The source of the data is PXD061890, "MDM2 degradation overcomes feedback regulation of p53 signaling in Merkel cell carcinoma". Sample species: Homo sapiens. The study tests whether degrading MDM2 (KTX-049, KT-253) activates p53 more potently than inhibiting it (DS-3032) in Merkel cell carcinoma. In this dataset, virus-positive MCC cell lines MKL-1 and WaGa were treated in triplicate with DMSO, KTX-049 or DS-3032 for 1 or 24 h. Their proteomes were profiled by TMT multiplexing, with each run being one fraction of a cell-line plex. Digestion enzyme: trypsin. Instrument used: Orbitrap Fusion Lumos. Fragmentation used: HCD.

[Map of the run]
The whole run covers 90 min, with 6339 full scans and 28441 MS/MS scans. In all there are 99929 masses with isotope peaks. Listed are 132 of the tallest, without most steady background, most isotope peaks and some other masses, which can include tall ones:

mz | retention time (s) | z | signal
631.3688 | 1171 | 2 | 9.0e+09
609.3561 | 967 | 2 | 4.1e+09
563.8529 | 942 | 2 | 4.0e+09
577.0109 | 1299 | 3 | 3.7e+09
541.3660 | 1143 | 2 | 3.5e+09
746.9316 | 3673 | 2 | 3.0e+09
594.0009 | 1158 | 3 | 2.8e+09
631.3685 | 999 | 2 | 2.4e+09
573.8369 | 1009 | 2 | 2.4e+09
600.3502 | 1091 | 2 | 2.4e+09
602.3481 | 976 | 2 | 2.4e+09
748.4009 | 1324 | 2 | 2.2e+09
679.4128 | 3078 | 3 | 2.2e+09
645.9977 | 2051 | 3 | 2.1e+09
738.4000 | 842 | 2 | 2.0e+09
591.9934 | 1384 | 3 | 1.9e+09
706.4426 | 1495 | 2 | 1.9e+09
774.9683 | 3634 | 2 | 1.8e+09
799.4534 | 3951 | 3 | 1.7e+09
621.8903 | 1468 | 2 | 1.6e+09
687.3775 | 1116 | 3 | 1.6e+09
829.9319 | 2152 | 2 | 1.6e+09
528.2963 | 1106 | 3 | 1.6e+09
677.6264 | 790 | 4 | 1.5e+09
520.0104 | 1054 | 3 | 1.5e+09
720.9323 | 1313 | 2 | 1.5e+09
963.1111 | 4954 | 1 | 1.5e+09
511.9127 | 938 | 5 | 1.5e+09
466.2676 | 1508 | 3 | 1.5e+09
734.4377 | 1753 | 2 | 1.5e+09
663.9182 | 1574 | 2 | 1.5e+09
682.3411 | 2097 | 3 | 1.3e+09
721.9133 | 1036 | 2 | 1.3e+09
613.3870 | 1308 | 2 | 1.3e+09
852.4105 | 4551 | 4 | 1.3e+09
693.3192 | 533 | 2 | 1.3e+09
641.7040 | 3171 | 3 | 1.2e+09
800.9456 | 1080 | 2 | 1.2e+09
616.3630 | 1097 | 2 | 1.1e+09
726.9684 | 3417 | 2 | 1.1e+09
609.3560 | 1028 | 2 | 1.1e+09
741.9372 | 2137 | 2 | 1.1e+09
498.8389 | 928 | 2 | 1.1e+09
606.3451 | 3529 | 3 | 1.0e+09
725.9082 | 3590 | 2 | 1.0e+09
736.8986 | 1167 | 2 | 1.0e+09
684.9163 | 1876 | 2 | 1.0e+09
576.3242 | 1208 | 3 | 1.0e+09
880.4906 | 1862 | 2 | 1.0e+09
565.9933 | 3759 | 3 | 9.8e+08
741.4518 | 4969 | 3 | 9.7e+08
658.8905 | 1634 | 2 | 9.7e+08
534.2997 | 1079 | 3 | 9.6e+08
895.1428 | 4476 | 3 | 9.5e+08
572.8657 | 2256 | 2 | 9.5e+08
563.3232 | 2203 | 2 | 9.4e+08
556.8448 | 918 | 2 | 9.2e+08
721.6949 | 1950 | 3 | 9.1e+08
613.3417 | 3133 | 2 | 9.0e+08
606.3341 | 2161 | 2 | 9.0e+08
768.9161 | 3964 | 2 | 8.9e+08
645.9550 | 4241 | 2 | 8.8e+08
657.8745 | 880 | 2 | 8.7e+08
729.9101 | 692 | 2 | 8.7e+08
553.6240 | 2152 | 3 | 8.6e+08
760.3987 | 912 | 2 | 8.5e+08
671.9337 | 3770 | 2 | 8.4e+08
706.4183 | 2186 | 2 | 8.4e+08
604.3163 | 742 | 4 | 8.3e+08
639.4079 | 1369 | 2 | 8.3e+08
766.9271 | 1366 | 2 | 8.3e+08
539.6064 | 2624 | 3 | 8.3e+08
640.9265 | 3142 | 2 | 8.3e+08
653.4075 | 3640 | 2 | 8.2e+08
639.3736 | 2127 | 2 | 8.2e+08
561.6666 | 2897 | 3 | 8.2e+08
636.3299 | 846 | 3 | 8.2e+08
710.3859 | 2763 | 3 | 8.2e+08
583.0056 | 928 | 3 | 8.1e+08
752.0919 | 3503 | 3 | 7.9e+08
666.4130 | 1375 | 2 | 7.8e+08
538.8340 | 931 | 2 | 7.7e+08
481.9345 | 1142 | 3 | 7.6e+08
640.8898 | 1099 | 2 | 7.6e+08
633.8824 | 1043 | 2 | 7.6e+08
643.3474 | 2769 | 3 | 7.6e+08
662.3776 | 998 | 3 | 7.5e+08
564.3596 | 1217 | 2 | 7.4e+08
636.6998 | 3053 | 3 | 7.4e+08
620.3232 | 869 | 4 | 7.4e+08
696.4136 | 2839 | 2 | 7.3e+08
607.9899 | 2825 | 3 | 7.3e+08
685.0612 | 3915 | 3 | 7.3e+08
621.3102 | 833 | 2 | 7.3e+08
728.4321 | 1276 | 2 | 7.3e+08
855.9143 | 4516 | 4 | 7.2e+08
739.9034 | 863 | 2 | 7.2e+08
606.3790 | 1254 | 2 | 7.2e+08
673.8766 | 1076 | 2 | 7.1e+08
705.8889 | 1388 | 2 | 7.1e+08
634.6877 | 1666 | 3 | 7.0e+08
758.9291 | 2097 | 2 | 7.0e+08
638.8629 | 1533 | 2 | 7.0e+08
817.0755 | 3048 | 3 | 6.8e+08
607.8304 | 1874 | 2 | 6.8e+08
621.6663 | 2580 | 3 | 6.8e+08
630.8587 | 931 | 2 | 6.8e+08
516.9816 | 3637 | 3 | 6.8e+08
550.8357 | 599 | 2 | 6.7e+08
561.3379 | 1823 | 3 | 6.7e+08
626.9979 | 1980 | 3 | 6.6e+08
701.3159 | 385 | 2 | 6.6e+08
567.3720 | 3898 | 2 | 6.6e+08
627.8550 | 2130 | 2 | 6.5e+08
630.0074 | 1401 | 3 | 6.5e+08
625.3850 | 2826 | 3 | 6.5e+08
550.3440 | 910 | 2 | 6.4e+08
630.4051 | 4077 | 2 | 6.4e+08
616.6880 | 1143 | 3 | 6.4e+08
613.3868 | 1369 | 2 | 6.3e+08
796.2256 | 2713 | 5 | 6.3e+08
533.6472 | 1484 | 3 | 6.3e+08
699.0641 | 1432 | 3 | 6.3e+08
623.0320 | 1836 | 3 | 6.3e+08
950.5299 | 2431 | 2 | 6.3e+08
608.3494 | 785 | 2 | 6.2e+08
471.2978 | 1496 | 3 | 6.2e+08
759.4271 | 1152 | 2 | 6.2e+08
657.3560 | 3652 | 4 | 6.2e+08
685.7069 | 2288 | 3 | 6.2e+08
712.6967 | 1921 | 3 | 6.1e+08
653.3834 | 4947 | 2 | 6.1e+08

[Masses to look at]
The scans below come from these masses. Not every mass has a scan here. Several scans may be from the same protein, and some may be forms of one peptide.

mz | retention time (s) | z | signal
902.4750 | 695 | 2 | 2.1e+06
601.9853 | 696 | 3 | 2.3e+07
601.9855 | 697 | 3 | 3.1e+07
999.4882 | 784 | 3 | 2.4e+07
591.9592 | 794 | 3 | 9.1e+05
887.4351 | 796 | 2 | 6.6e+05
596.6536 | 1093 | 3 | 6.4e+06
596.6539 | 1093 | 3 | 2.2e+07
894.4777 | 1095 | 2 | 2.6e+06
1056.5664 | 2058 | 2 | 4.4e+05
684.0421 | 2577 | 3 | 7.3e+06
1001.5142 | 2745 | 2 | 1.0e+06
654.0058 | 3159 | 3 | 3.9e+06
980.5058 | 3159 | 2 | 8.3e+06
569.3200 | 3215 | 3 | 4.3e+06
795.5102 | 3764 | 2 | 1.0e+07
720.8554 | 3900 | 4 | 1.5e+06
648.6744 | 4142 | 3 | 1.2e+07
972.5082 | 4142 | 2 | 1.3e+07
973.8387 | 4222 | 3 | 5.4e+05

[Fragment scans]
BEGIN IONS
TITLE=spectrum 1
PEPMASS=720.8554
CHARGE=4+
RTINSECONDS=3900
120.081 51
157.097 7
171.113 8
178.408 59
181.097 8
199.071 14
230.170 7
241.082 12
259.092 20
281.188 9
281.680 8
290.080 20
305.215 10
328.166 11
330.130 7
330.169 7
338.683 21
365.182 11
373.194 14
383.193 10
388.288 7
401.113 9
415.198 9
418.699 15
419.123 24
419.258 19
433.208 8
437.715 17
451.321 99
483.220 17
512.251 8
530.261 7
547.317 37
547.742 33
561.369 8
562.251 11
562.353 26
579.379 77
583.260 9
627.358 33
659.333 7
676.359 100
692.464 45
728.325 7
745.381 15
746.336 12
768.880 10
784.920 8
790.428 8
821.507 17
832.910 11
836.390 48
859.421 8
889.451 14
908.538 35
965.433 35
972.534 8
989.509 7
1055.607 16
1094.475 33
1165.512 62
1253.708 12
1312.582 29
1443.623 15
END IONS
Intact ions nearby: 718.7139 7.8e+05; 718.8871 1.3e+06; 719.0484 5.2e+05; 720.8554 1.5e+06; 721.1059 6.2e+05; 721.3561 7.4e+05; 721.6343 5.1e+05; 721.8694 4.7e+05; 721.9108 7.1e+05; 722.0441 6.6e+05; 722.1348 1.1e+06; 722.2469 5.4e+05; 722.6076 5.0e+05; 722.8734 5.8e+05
Peaks accounted for: 451.32 -> y1 +K[+304.2071]; 579.38 -> y2 +Q; 692.46 -> y3 +L; 821.51 -> y4 +E; 908.54 -> y5 +S; 1055.61 -> y6 +F; 1253.71 -> y8 +PT; 627.36 -> y8++; 784.92 -> y11++ +MPS; 419.26 -> b1 +[+304.2071]-N; 547.32 -> b2 +Q; 676.36 -> b3 +E; 836.39 -> b4 +C[+57.0215]; 965.43 -> b5 +E; 1094.48 -> b6 +E; 1165.51 -> b7 +A; 1312.58 -> b8 +F; 1443.62 -> b9 +M; 561.37 -> y2-H2O; 562.35 -> y2-NH3; 281.68 -> y2-NH3++; 659.33 -> b3-NH3; 241.08 -> internal EE-H2O; 259.09 -> internal EE; 290.08 -> internal EC[+57.0215]; 330.13 -> internal EEA; 330.17 -> internal SEL; 383.19 -> internal PSPT; 401.11 -> internal EC[+57.0215]E-H2O; 419.12 -> internal EC[+57.0215]E; 433.21 -> internal SPTF; 530.26 -> internal PSPTF; 562.25 -> internal PTFSE; 120.08 -> Imm-F; 305.22 -> whole tag
Likeliest peptide: [+304.2071]-NQEC[+57.0215]EEAFMPSPTFSELQK[+304.2071] [very strong, 99%]
Protein: Paternally-expressed gene 3 protein (PEG3, Q9GZU2)

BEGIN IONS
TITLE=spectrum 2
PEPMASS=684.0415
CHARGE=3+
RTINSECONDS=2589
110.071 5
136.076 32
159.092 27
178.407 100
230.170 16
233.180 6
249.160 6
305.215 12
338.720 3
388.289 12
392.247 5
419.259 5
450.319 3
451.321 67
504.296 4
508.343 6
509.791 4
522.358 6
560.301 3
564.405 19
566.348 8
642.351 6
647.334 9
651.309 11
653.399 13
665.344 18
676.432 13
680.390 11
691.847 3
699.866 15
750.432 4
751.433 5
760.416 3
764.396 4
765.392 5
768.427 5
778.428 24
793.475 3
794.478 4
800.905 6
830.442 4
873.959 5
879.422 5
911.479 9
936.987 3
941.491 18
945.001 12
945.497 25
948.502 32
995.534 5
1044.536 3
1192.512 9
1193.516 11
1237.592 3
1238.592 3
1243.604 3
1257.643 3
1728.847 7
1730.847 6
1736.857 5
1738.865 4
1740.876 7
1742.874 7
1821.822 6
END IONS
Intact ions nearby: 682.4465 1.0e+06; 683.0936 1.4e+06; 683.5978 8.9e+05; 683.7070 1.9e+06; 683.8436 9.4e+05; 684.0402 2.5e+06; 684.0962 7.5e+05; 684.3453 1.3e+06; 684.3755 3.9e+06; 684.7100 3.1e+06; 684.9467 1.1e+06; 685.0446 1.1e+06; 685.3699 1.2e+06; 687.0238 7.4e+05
Peaks accounted for: 451.32 -> y1 +K[+304.2071]; 566.35 -> y2 +D; 680.39 -> y3 +N; 793.48 -> y4 +L; 995.53 -> y6 +SD; 665.34 -> b4; 778.43 -> b5 +I; 941.49 -> b6 +Y; 560.30 -> b3-H2O; 647.33 -> b4-H2O; 760.42 -> b5-H2O; 750.43 -> a5; 136.08 -> Imm-Y; 305.22 -> whole tag; 751.43 -> a5 isotope; 794.48 -> y4 isotope
Likeliest peptide: [+304.2071]-GESSIYISDLNDK[+304.2071] isolated at M+1 [very strong, 99%]
Protein: Paternally-expressed gene 3 protein (PEG3, Q9GZU2)

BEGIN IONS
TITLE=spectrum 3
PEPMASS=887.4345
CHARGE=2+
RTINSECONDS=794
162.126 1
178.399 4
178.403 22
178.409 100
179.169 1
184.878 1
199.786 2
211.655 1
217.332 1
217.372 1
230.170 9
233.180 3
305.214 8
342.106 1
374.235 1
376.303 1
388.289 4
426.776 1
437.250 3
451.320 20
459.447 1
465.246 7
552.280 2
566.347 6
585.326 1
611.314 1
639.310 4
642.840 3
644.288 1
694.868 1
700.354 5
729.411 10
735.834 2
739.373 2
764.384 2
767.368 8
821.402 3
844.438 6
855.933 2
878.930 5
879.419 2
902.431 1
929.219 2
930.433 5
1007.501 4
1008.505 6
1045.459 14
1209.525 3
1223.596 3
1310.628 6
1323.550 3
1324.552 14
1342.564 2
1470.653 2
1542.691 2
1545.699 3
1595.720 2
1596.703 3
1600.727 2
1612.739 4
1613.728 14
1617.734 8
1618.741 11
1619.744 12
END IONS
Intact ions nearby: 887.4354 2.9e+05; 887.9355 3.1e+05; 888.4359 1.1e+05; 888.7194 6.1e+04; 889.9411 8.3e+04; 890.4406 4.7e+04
Peaks accounted for: 451.32 -> y1 +K[+304.2071]; 566.35 -> y2 +D; 729.41 -> y3 +Y; 844.44 -> y4 +D; 1007.50 -> y5 +Y; 465.25 -> b1 +[+304.2071]-C[+57.0215]; 552.28 -> b2 +S; 639.31 -> b3 +S; 767.37 -> b4 +Q; 930.43 -> b5 +Y; 1045.46 -> b6 +D; 1323.55 -> b8 +YD; 437.25 -> a1; 611.31 -> a3; 739.37 -> a4; 902.43 -> a5; 305.21 -> whole tag; 1008.51 -> y5 isotope
Likeliest peptide: [+304.2071]-C[+57.0215]SSQYDYDK[+304.2071] [very strong, 99%]
Protein: Probable E3 ubiquitin-protein ligase HECTD4 (HECTD4, Q9Y4D8)

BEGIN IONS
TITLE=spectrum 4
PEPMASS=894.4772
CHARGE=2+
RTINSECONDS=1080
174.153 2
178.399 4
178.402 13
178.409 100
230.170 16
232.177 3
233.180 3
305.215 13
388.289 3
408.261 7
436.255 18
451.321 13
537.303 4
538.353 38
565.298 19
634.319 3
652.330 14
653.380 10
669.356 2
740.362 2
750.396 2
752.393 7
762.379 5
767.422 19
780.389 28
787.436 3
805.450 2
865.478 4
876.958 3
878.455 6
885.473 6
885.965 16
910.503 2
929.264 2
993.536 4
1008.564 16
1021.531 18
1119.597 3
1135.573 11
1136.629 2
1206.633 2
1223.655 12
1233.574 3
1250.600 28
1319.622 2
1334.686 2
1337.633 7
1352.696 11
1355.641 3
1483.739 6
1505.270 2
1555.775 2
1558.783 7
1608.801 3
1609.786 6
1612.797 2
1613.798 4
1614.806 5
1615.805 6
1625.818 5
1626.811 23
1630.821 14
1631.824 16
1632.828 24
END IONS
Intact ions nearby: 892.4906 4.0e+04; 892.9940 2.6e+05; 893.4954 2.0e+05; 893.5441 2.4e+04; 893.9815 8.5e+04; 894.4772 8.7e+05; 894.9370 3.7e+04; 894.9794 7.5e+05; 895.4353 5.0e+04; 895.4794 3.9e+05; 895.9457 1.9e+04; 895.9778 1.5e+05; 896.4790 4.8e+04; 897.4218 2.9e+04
Peaks accounted for: 451.32 -> y1 +K[+304.2071]; 538.35 -> y2 +S; 653.38 -> y3 +D; 767.42 -> y4 +N; 1008.56 -> y6 +LQ; 1136.63 -> y7 +Q; 1223.66 -> y8 +S; 1352.70 -> y9 +E; 436.26 -> b1 +[+304.2071]-M; 565.30 -> b2 +E; 652.33 -> b3 +S; 780.39 -> b4 +Q; 1021.53 -> b6 +LQ; 1135.57 -> b7 +N; 1250.60 -> b8 +D; 1337.63 -> b9 +S; 750.40 -> y4-NH3; 878.46 -> y5-NH3; 1119.60 -> y7-NH3; 1206.63 -> y8-NH3; 1334.69 -> y9-H2O; 634.32 -> b3-H2O; 762.38 -> b4-H2O; 1233.57 -> b8-NH3; 1319.62 -> b9-H2O; 408.26 -> a1; 537.30 -> a2; 752.39 -> a4; 993.54 -> a6; 885.47 -> parent-H2O++; 885.97 -> parent-NH3++; 305.22 -> whole tag
Likeliest peptide: [+304.2071]-MESQLQNDSK[+304.2071] [very strong, 99%]
Protein: Structural maintenance of chromosomes protein 4 (SMC4, Q9NTJ3)

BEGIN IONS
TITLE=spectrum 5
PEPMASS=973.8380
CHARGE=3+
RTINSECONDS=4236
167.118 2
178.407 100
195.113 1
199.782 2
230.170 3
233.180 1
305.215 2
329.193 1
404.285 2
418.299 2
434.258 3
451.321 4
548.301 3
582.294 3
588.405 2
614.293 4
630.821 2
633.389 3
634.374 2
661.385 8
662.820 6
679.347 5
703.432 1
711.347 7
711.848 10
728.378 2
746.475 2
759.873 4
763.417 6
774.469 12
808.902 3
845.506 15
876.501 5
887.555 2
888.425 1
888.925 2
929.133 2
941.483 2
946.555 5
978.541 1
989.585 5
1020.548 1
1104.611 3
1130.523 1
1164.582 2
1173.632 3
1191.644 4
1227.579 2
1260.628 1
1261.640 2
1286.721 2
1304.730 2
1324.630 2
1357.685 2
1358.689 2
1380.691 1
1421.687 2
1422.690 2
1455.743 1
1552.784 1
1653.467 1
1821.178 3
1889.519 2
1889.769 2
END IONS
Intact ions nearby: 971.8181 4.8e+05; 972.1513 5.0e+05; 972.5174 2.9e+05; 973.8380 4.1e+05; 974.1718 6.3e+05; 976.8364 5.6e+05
Peaks accounted for: 1130.52 -> y11; 1227.58 -> y12 +P; 614.29 -> y12++; 1324.63 -> y13 +P; 662.82 -> y13++; 1421.69 -> y14 +P; 711.35 -> y14++; 759.87 -> y15++ +P; 634.37 -> b3 +[+304.2071]-SLE; 763.42 -> b4 +E; 876.50 -> b5 +I; 989.59 -> b6 +L; 1104.61 -> b7 +N[+0.9840]; 1191.64 -> b8 +S; 1304.73 -> b9 +I; 582.29 -> y6-H2O; 1260.63 -> y13-CH4SO; 630.82 -> y13-CH4SO++; 1357.69 -> y14-CH4SO; 679.35 -> y14-CH4SO++; 1173.63 -> b8-H2O; 1286.72 -> b9-H2O; 305.22 -> whole tag; 711.85 -> y14++ isotope; 1261.64 -> y13-CH4SO isotope; 1358.69 -> y14-CH4SO isotope; 1422.69 -> y14 isotope
Likeliest peptide: [+304.2071]-SLEEILN[+0.9840]SIPPPPPPAM[+15.9949]TNEAGAPR [strong, 95%]
Protein: Structural maintenance of chromosomes protein 4 (SMC4, Q9NTJ3)

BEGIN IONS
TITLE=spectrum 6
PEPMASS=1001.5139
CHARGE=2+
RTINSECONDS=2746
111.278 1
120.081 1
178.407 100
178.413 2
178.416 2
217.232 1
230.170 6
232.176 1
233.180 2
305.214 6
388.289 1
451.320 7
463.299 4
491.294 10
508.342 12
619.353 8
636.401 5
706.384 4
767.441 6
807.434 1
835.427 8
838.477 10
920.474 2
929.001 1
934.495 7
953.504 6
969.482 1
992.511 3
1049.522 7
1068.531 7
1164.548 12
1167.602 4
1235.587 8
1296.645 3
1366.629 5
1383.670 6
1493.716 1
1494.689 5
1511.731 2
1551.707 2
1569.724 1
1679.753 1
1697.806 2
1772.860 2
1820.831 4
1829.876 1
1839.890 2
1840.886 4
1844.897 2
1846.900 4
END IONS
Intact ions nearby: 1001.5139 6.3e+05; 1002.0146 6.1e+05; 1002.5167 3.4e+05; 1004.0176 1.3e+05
Peaks accounted for: 451.32 -> y1 +K[+304.2071]; 508.34 -> y2 +G; 636.40 -> y3 +Q; 767.44 -> y4 +M; 838.48 -> y5 +A; 953.50 -> y6 +D; 1068.53 -> y7 +D; 1167.60 -> y8 +V; 1296.65 -> y9 +E; 1383.67 -> y10 +S; 1511.73 -> y11 +Q; 491.29 -> b1 +[+304.2071]-W; 619.35 -> b2 +Q; 706.38 -> b3 +S; 835.43 -> b4 +E; 934.50 -> b5 +V; 1049.52 -> b6 +D; 1164.55 -> b7 +D; 1235.59 -> b8 +A; 1366.63 -> b9 +M; 1494.69 -> b10 +Q; 1551.71 -> b11 +G; 1493.72 -> y11-H2O; 463.30 -> a1; 807.43 -> a4; 992.51 -> parent-H2O++; 305.21 -> whole tag
Likeliest peptide: [+304.2071]-WQSEVDDAMQGK[+304.2071] [very strong, 99%]
Protein: Probable E3 ubiquitin-protein ligase HECTD4 (HECTD4, Q9Y4D8)

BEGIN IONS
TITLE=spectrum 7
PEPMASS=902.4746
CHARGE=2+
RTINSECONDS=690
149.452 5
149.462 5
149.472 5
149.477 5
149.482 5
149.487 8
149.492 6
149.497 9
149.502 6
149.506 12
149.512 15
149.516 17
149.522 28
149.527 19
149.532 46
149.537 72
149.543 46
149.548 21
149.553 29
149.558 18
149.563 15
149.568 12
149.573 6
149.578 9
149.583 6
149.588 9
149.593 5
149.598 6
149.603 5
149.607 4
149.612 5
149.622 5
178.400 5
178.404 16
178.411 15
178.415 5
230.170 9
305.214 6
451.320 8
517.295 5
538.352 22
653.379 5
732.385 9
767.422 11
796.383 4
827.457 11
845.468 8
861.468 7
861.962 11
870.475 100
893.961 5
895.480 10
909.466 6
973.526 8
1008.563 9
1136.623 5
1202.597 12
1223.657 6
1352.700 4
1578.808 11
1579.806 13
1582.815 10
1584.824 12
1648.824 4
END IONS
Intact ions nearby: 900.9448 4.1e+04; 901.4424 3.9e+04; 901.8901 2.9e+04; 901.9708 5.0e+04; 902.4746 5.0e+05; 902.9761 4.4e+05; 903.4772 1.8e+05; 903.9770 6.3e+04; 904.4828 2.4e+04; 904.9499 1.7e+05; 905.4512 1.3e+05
Compared with scan 4, this peptide measures about 15.99 Da heavier. Recurring here: scan 4's y1, y2, y3, y4, y6, y7, y8 and y9. Moved by the same mass: that scan's b4 to 796.38.
Peaks accounted for: 451.32 -> y1 +K[+304.2071]; 538.35 -> y2 +S; 653.38 -> y3 +D; 767.42 -> y4 +N; 895.48 -> y5 +Q; 1008.56 -> y6 +L; 1136.62 -> y7 +Q; 1223.66 -> y8 +S; 1352.70 -> y9 +E; 796.38 -> b4; 909.47 -> b5 +L; 517.30 -> b2-CH4SO; 732.39 -> b4-CH4SO; 845.47 -> b5-CH4SO; 973.53 -> b6-CH4SO; 1202.60 -> b8-CH4SO; 870.48 -> parent-CH4SO++; 893.96 -> parent-NH3++; 305.21 -> whole tag
Likeliest peptide: [+304.2071]-M[+15.9949]ESQLQNDSK[+304.2071] [strong, 90%]
Protein: Structural maintenance of chromosomes protein 4 (SMC4, Q9NTJ3)

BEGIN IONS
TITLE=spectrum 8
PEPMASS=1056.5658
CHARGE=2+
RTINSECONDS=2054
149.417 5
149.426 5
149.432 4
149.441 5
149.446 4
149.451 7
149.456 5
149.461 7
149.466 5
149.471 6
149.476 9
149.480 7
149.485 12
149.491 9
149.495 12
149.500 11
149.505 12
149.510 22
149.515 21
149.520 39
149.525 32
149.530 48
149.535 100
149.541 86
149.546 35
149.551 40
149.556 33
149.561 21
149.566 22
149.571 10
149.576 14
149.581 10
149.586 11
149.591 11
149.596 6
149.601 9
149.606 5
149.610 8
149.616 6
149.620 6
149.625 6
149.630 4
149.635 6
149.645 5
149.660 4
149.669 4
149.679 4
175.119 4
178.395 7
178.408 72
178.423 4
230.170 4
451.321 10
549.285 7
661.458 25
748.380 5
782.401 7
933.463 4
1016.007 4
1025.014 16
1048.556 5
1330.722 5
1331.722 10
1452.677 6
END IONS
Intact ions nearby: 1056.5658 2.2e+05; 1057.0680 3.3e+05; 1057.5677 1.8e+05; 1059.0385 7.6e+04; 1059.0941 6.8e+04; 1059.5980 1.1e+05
Peaks accounted for: 451.32 -> y1 +K[+304.2071]; 661.46 -> y3 +PL; 549.29 -> b2 +[+304.2071]-ED; 748.38 -> b4 +QA; 933.46 -> b6 +AN
Likeliest peptide: [+304.2071]-EDQAANTSC[+57.0215]GLPLK[+304.2071] [strong, 90%]
Protein: Probable E3 ubiquitin-protein ligase HECTD4 (HECTD4, Q9Y4D8)

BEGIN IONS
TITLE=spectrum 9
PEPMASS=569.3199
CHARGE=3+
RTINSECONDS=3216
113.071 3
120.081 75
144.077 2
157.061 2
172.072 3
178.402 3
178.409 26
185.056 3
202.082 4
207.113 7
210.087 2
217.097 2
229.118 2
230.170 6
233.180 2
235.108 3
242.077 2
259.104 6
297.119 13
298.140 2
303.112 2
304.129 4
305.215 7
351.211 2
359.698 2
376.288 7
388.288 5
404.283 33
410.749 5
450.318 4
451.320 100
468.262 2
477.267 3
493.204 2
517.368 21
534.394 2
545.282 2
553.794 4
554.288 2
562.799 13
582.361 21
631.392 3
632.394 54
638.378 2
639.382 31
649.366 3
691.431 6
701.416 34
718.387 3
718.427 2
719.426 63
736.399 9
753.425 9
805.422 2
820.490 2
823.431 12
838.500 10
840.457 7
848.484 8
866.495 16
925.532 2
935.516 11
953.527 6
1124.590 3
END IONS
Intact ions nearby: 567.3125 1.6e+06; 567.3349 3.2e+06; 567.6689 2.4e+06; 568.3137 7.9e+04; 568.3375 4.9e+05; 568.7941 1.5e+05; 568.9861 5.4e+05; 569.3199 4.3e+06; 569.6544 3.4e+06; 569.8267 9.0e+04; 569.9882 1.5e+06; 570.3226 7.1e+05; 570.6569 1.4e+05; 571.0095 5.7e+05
Peaks accounted for: 451.32 -> y1 +K[+304.2071]; 582.36 -> y2 +M; 639.38 -> y3 +G; 753.43 -> y4 +N; 840.46 -> y5 +S; 404.28 -> b1 +[+304.2071]-V; 517.37 -> b2 +L; 632.39 -> b3 +D; 719.43 -> b4 +S; 866.50 -> b5 +F; 953.53 -> b6 +S; 1124.59 -> b8 +NG; 736.40 -> y4-NH3; 823.43 -> y5-NH3; 701.42 -> b4-H2O; 848.48 -> b5-H2O; 935.52 -> b6-H2O; 376.29 -> a1; 691.43 -> a4; 838.50 -> a5; 925.53 -> a6; 144.08 -> internal NG-CO; 172.07 -> internal NG; 202.08 -> internal SN; 207.11 -> internal SF-CO; 217.10 -> internal SF-H2O; 229.12 -> internal LD; 235.11 -> internal SF; 259.10 -> internal SNG; 303.11 -> internal NGM; 120.08 -> Imm-F; 305.22 -> whole tag
Likeliest peptide: [+304.2071]-VLDSFSNGMK[+304.2071] [very strong, 99%]
Protein: Hemoglobin subunit beta (HBB, P02070, Bos taurus) (or a close relative), a common contaminant

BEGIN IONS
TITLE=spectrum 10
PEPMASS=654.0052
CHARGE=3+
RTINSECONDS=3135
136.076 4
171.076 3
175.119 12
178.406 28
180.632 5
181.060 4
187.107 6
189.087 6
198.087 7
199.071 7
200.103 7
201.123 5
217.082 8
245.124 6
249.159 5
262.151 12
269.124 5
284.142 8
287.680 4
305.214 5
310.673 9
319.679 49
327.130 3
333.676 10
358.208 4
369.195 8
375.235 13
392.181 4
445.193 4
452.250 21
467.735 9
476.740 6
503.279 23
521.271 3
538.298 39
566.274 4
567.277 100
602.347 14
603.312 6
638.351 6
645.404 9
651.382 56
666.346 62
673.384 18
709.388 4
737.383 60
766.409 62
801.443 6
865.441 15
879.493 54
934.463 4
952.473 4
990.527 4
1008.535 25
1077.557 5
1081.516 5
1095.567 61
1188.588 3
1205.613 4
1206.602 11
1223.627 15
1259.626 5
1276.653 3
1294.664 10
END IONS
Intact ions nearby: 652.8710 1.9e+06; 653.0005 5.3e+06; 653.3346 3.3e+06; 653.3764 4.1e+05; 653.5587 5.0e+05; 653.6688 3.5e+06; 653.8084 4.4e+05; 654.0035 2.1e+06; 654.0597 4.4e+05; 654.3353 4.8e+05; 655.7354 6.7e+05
Peaks accounted for: 175.12 -> y1 +R; 262.15 -> y2 +S; 375.24 -> y3 +L; 538.30 -> y4 +Y; 651.38 -> y5 +I; 766.41 -> y6 +D; 879.49 -> y7 +L; 1008.54 -> y8 +E; 1095.57 -> y9 +S; 1223.63 -> y10 +Q; 1294.66 -> y11 +A; 452.25 -> b1 +[+304.2071]-M[+15.9949]; 567.28 -> b2 +D; 666.35 -> b3 +V; 737.38 -> b4 +A; 865.44 -> b5 +Q; 952.47 -> b6 +S; 1081.52 -> b7 +E; 245.12 -> y2-NH3; 358.21 -> y3-NH3; 521.27 -> y4-NH3; 990.53 -> y8-H2O; 1077.56 -> y9-H2O; 1205.61 -> y10-H2O; 1206.60 -> y10-NH3; 603.31 -> y10-H2O++; 1276.65 -> y11-H2O; 503.28 -> b2-CH4SO; 602.35 -> b3-CH4SO; 673.38 -> b4-CH4SO; 801.44 -> b5-CH4SO; 934.46 -> b6-H2O; 638.35 -> a3; 709.39 -> a4; 189.09 -> internal SE-CO; 199.07 -> internal SE-H2O; 200.10 -> internal AQ; 201.12 -> internal LS; 217.08 -> internal SE; 392.18 -> internal DIY; 445.19 -> internal SELD; 136.08 -> Imm-Y; 305.21 -> whole tag
Likeliest peptide: [+304.2071]-M[+15.9949]DVAQSELDIYLSR [very strong, 99%]
Protein: Structural maintenance of chromosomes protein 4 (SMC4, Q9NTJ3)

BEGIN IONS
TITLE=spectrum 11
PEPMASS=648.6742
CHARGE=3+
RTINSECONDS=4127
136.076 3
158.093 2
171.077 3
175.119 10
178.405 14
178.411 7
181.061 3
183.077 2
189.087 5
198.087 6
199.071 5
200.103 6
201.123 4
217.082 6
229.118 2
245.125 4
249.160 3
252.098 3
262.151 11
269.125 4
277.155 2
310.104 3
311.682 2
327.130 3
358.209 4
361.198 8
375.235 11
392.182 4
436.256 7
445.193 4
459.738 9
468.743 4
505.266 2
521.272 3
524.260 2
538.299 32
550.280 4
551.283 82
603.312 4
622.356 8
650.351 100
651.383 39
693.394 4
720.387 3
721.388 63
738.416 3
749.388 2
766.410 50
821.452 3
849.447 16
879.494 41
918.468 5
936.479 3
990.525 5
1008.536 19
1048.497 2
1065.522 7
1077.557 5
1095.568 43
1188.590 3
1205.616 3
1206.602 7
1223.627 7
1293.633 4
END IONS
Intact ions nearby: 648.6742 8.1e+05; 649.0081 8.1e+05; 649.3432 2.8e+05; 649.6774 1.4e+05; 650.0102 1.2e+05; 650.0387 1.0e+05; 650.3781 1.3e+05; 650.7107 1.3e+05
Compared with scan 10, this peptide measures about 15.99 Da lighter. The peaks in common include scan 10's y3, y4, y5, y6, y7, y8, y9 and y10. Shifted by that mass: that scan's b1 to 436.26, b2 to 551.28, b3 to 650.35, b4 to 721.39, b5 to 849.45.
Peaks accounted for: 175.12 -> y1 +R; 262.15 -> y2 +S; 375.24 -> y3 +L; 538.30 -> y4 +Y; 651.38 -> y5 +I; 766.41 -> y6 +D; 879.49 -> y7 +L; 1008.54 -> y8 +E; 1095.57 -> y9 +S; 1223.63 -> y10 +Q; 436.26 -> b1 +[+304.2071]-M; 551.28 -> b2 +D; 650.35 -> b3 +V; 721.39 -> b4 +A; 849.45 -> b5 +Q; 936.48 -> b6 +S; 1065.52 -> b7 +E; 1293.63 -> b9 +LD; 158.09 -> y1-NH3; 245.13 -> y2-NH3; 358.21 -> y3-NH3; 521.27 -> y4-NH3; 749.39 -> y6-NH3; 990.53 -> y8-H2O; 1077.56 -> y9-H2O; 1205.62 -> y10-H2O; 1206.60 -> y10-NH3; 603.31 -> y10-H2O++; 918.47 -> b6-H2O; 1048.50 -> b7-NH3; 622.36 -> a3; 693.39 -> a4; 821.45 -> a5; 189.09 -> internal SE-CO; 199.07 -> internal SE-H2O; 200.10 -> internal AQ; 201.12 -> internal LS; 217.08 -> internal SE; 229.12 -> internal LD; 249.16 -> internal IY-CO; 277.16 -> internal IY; 392.18 -> internal DIY; 445.19 -> internal SELD; 505.27 -> internal LDIY; 136.08 -> Imm-Y
Likeliest peptide: [+304.2071]-MDVAQSELDIYLSR [very strong, 99%]
Protein: Structural maintenance of chromosomes protein 4 (SMC4, Q9NTJ3)

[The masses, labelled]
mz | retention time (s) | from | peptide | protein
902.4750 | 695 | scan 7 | [+304.2071]-M[+15.9949]ESQLQNDSK[+304.2071] | SMC4
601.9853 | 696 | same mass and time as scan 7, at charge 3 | [+304.2071]-M[+15.9949]ESQLQNDSK[+304.2071] | SMC4
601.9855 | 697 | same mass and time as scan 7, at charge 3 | [+304.2071]-M[+15.9949]ESQLQNDSK[+304.2071] | SMC4
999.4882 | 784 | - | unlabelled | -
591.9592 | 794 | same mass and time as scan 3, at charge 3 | [+304.2071]-C[+57.0215]SSQYDYDK[+304.2071] | HECTD4
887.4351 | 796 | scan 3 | [+304.2071]-C[+57.0215]SSQYDYDK[+304.2071] | HECTD4
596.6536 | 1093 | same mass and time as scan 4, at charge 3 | [+304.2071]-MESQLQNDSK[+304.2071] | SMC4
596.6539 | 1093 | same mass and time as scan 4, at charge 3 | [+304.2071]-MESQLQNDSK[+304.2071] | SMC4
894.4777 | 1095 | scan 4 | [+304.2071]-MESQLQNDSK[+304.2071] | SMC4
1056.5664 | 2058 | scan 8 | [+304.2071]-EDQAANTSC[+57.0215]GLPLK[+304.2071] | HECTD4
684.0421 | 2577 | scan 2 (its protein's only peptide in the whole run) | [+304.2071]-GESSIYISDLNDK[+304.2071] isolated at M+1 | PEG3 (rests on one peptide)
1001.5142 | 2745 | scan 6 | [+304.2071]-WQSEVDDAMQGK[+304.2071] | HECTD4
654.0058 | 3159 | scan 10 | [+304.2071]-M[+15.9949]DVAQSELDIYLSR | SMC4
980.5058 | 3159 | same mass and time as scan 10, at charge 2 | [+304.2071]-M[+15.9949]DVAQSELDIYLSR | SMC4
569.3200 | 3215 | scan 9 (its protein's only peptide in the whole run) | [+304.2071]-VLDSFSNGMK[+304.2071] | HBB of Bos taurus (or a close relative), a contaminant (rests on one peptide)
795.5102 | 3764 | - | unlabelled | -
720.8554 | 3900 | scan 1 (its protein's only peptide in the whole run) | [+304.2071]-NQEC[+57.0215]EEAFMPSPTFSELQK[+304.2071] | PEG3 (rests on one peptide)
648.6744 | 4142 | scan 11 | [+304.2071]-MDVAQSELDIYLSR | SMC4
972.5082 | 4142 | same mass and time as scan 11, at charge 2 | [+304.2071]-MDVAQSELDIYLSR | SMC4
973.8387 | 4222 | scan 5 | [+304.2071]-SLEEILN[+0.9840]SIPPPPPPAM[+15.9949]TNEAGAPR | SMC4

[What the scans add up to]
- Scans 1 and 2: 2 peptides of Paternally-expressed gene 3 protein (PEG3, Q9GZU2). These scans cover residues 537-555 and 859-871 of its 1588 residues.
- Scans 3, 6 and 8: 3 peptides of Probable E3 ubiquitin-protein ligase HECTD4 (HECTD4, Q9Y4D8). These scans cover residues 112-125, 669-677 and 968-979 of its 3996 residues.
- Scans 4, 5, 7, 10 and 11: 3 peptides of Structural maintenance of chromosomes protein 4 (SMC4, Q9NTJ3). These scans cover residues 57-81, 499-512 and 779-788 of its 1288 residues.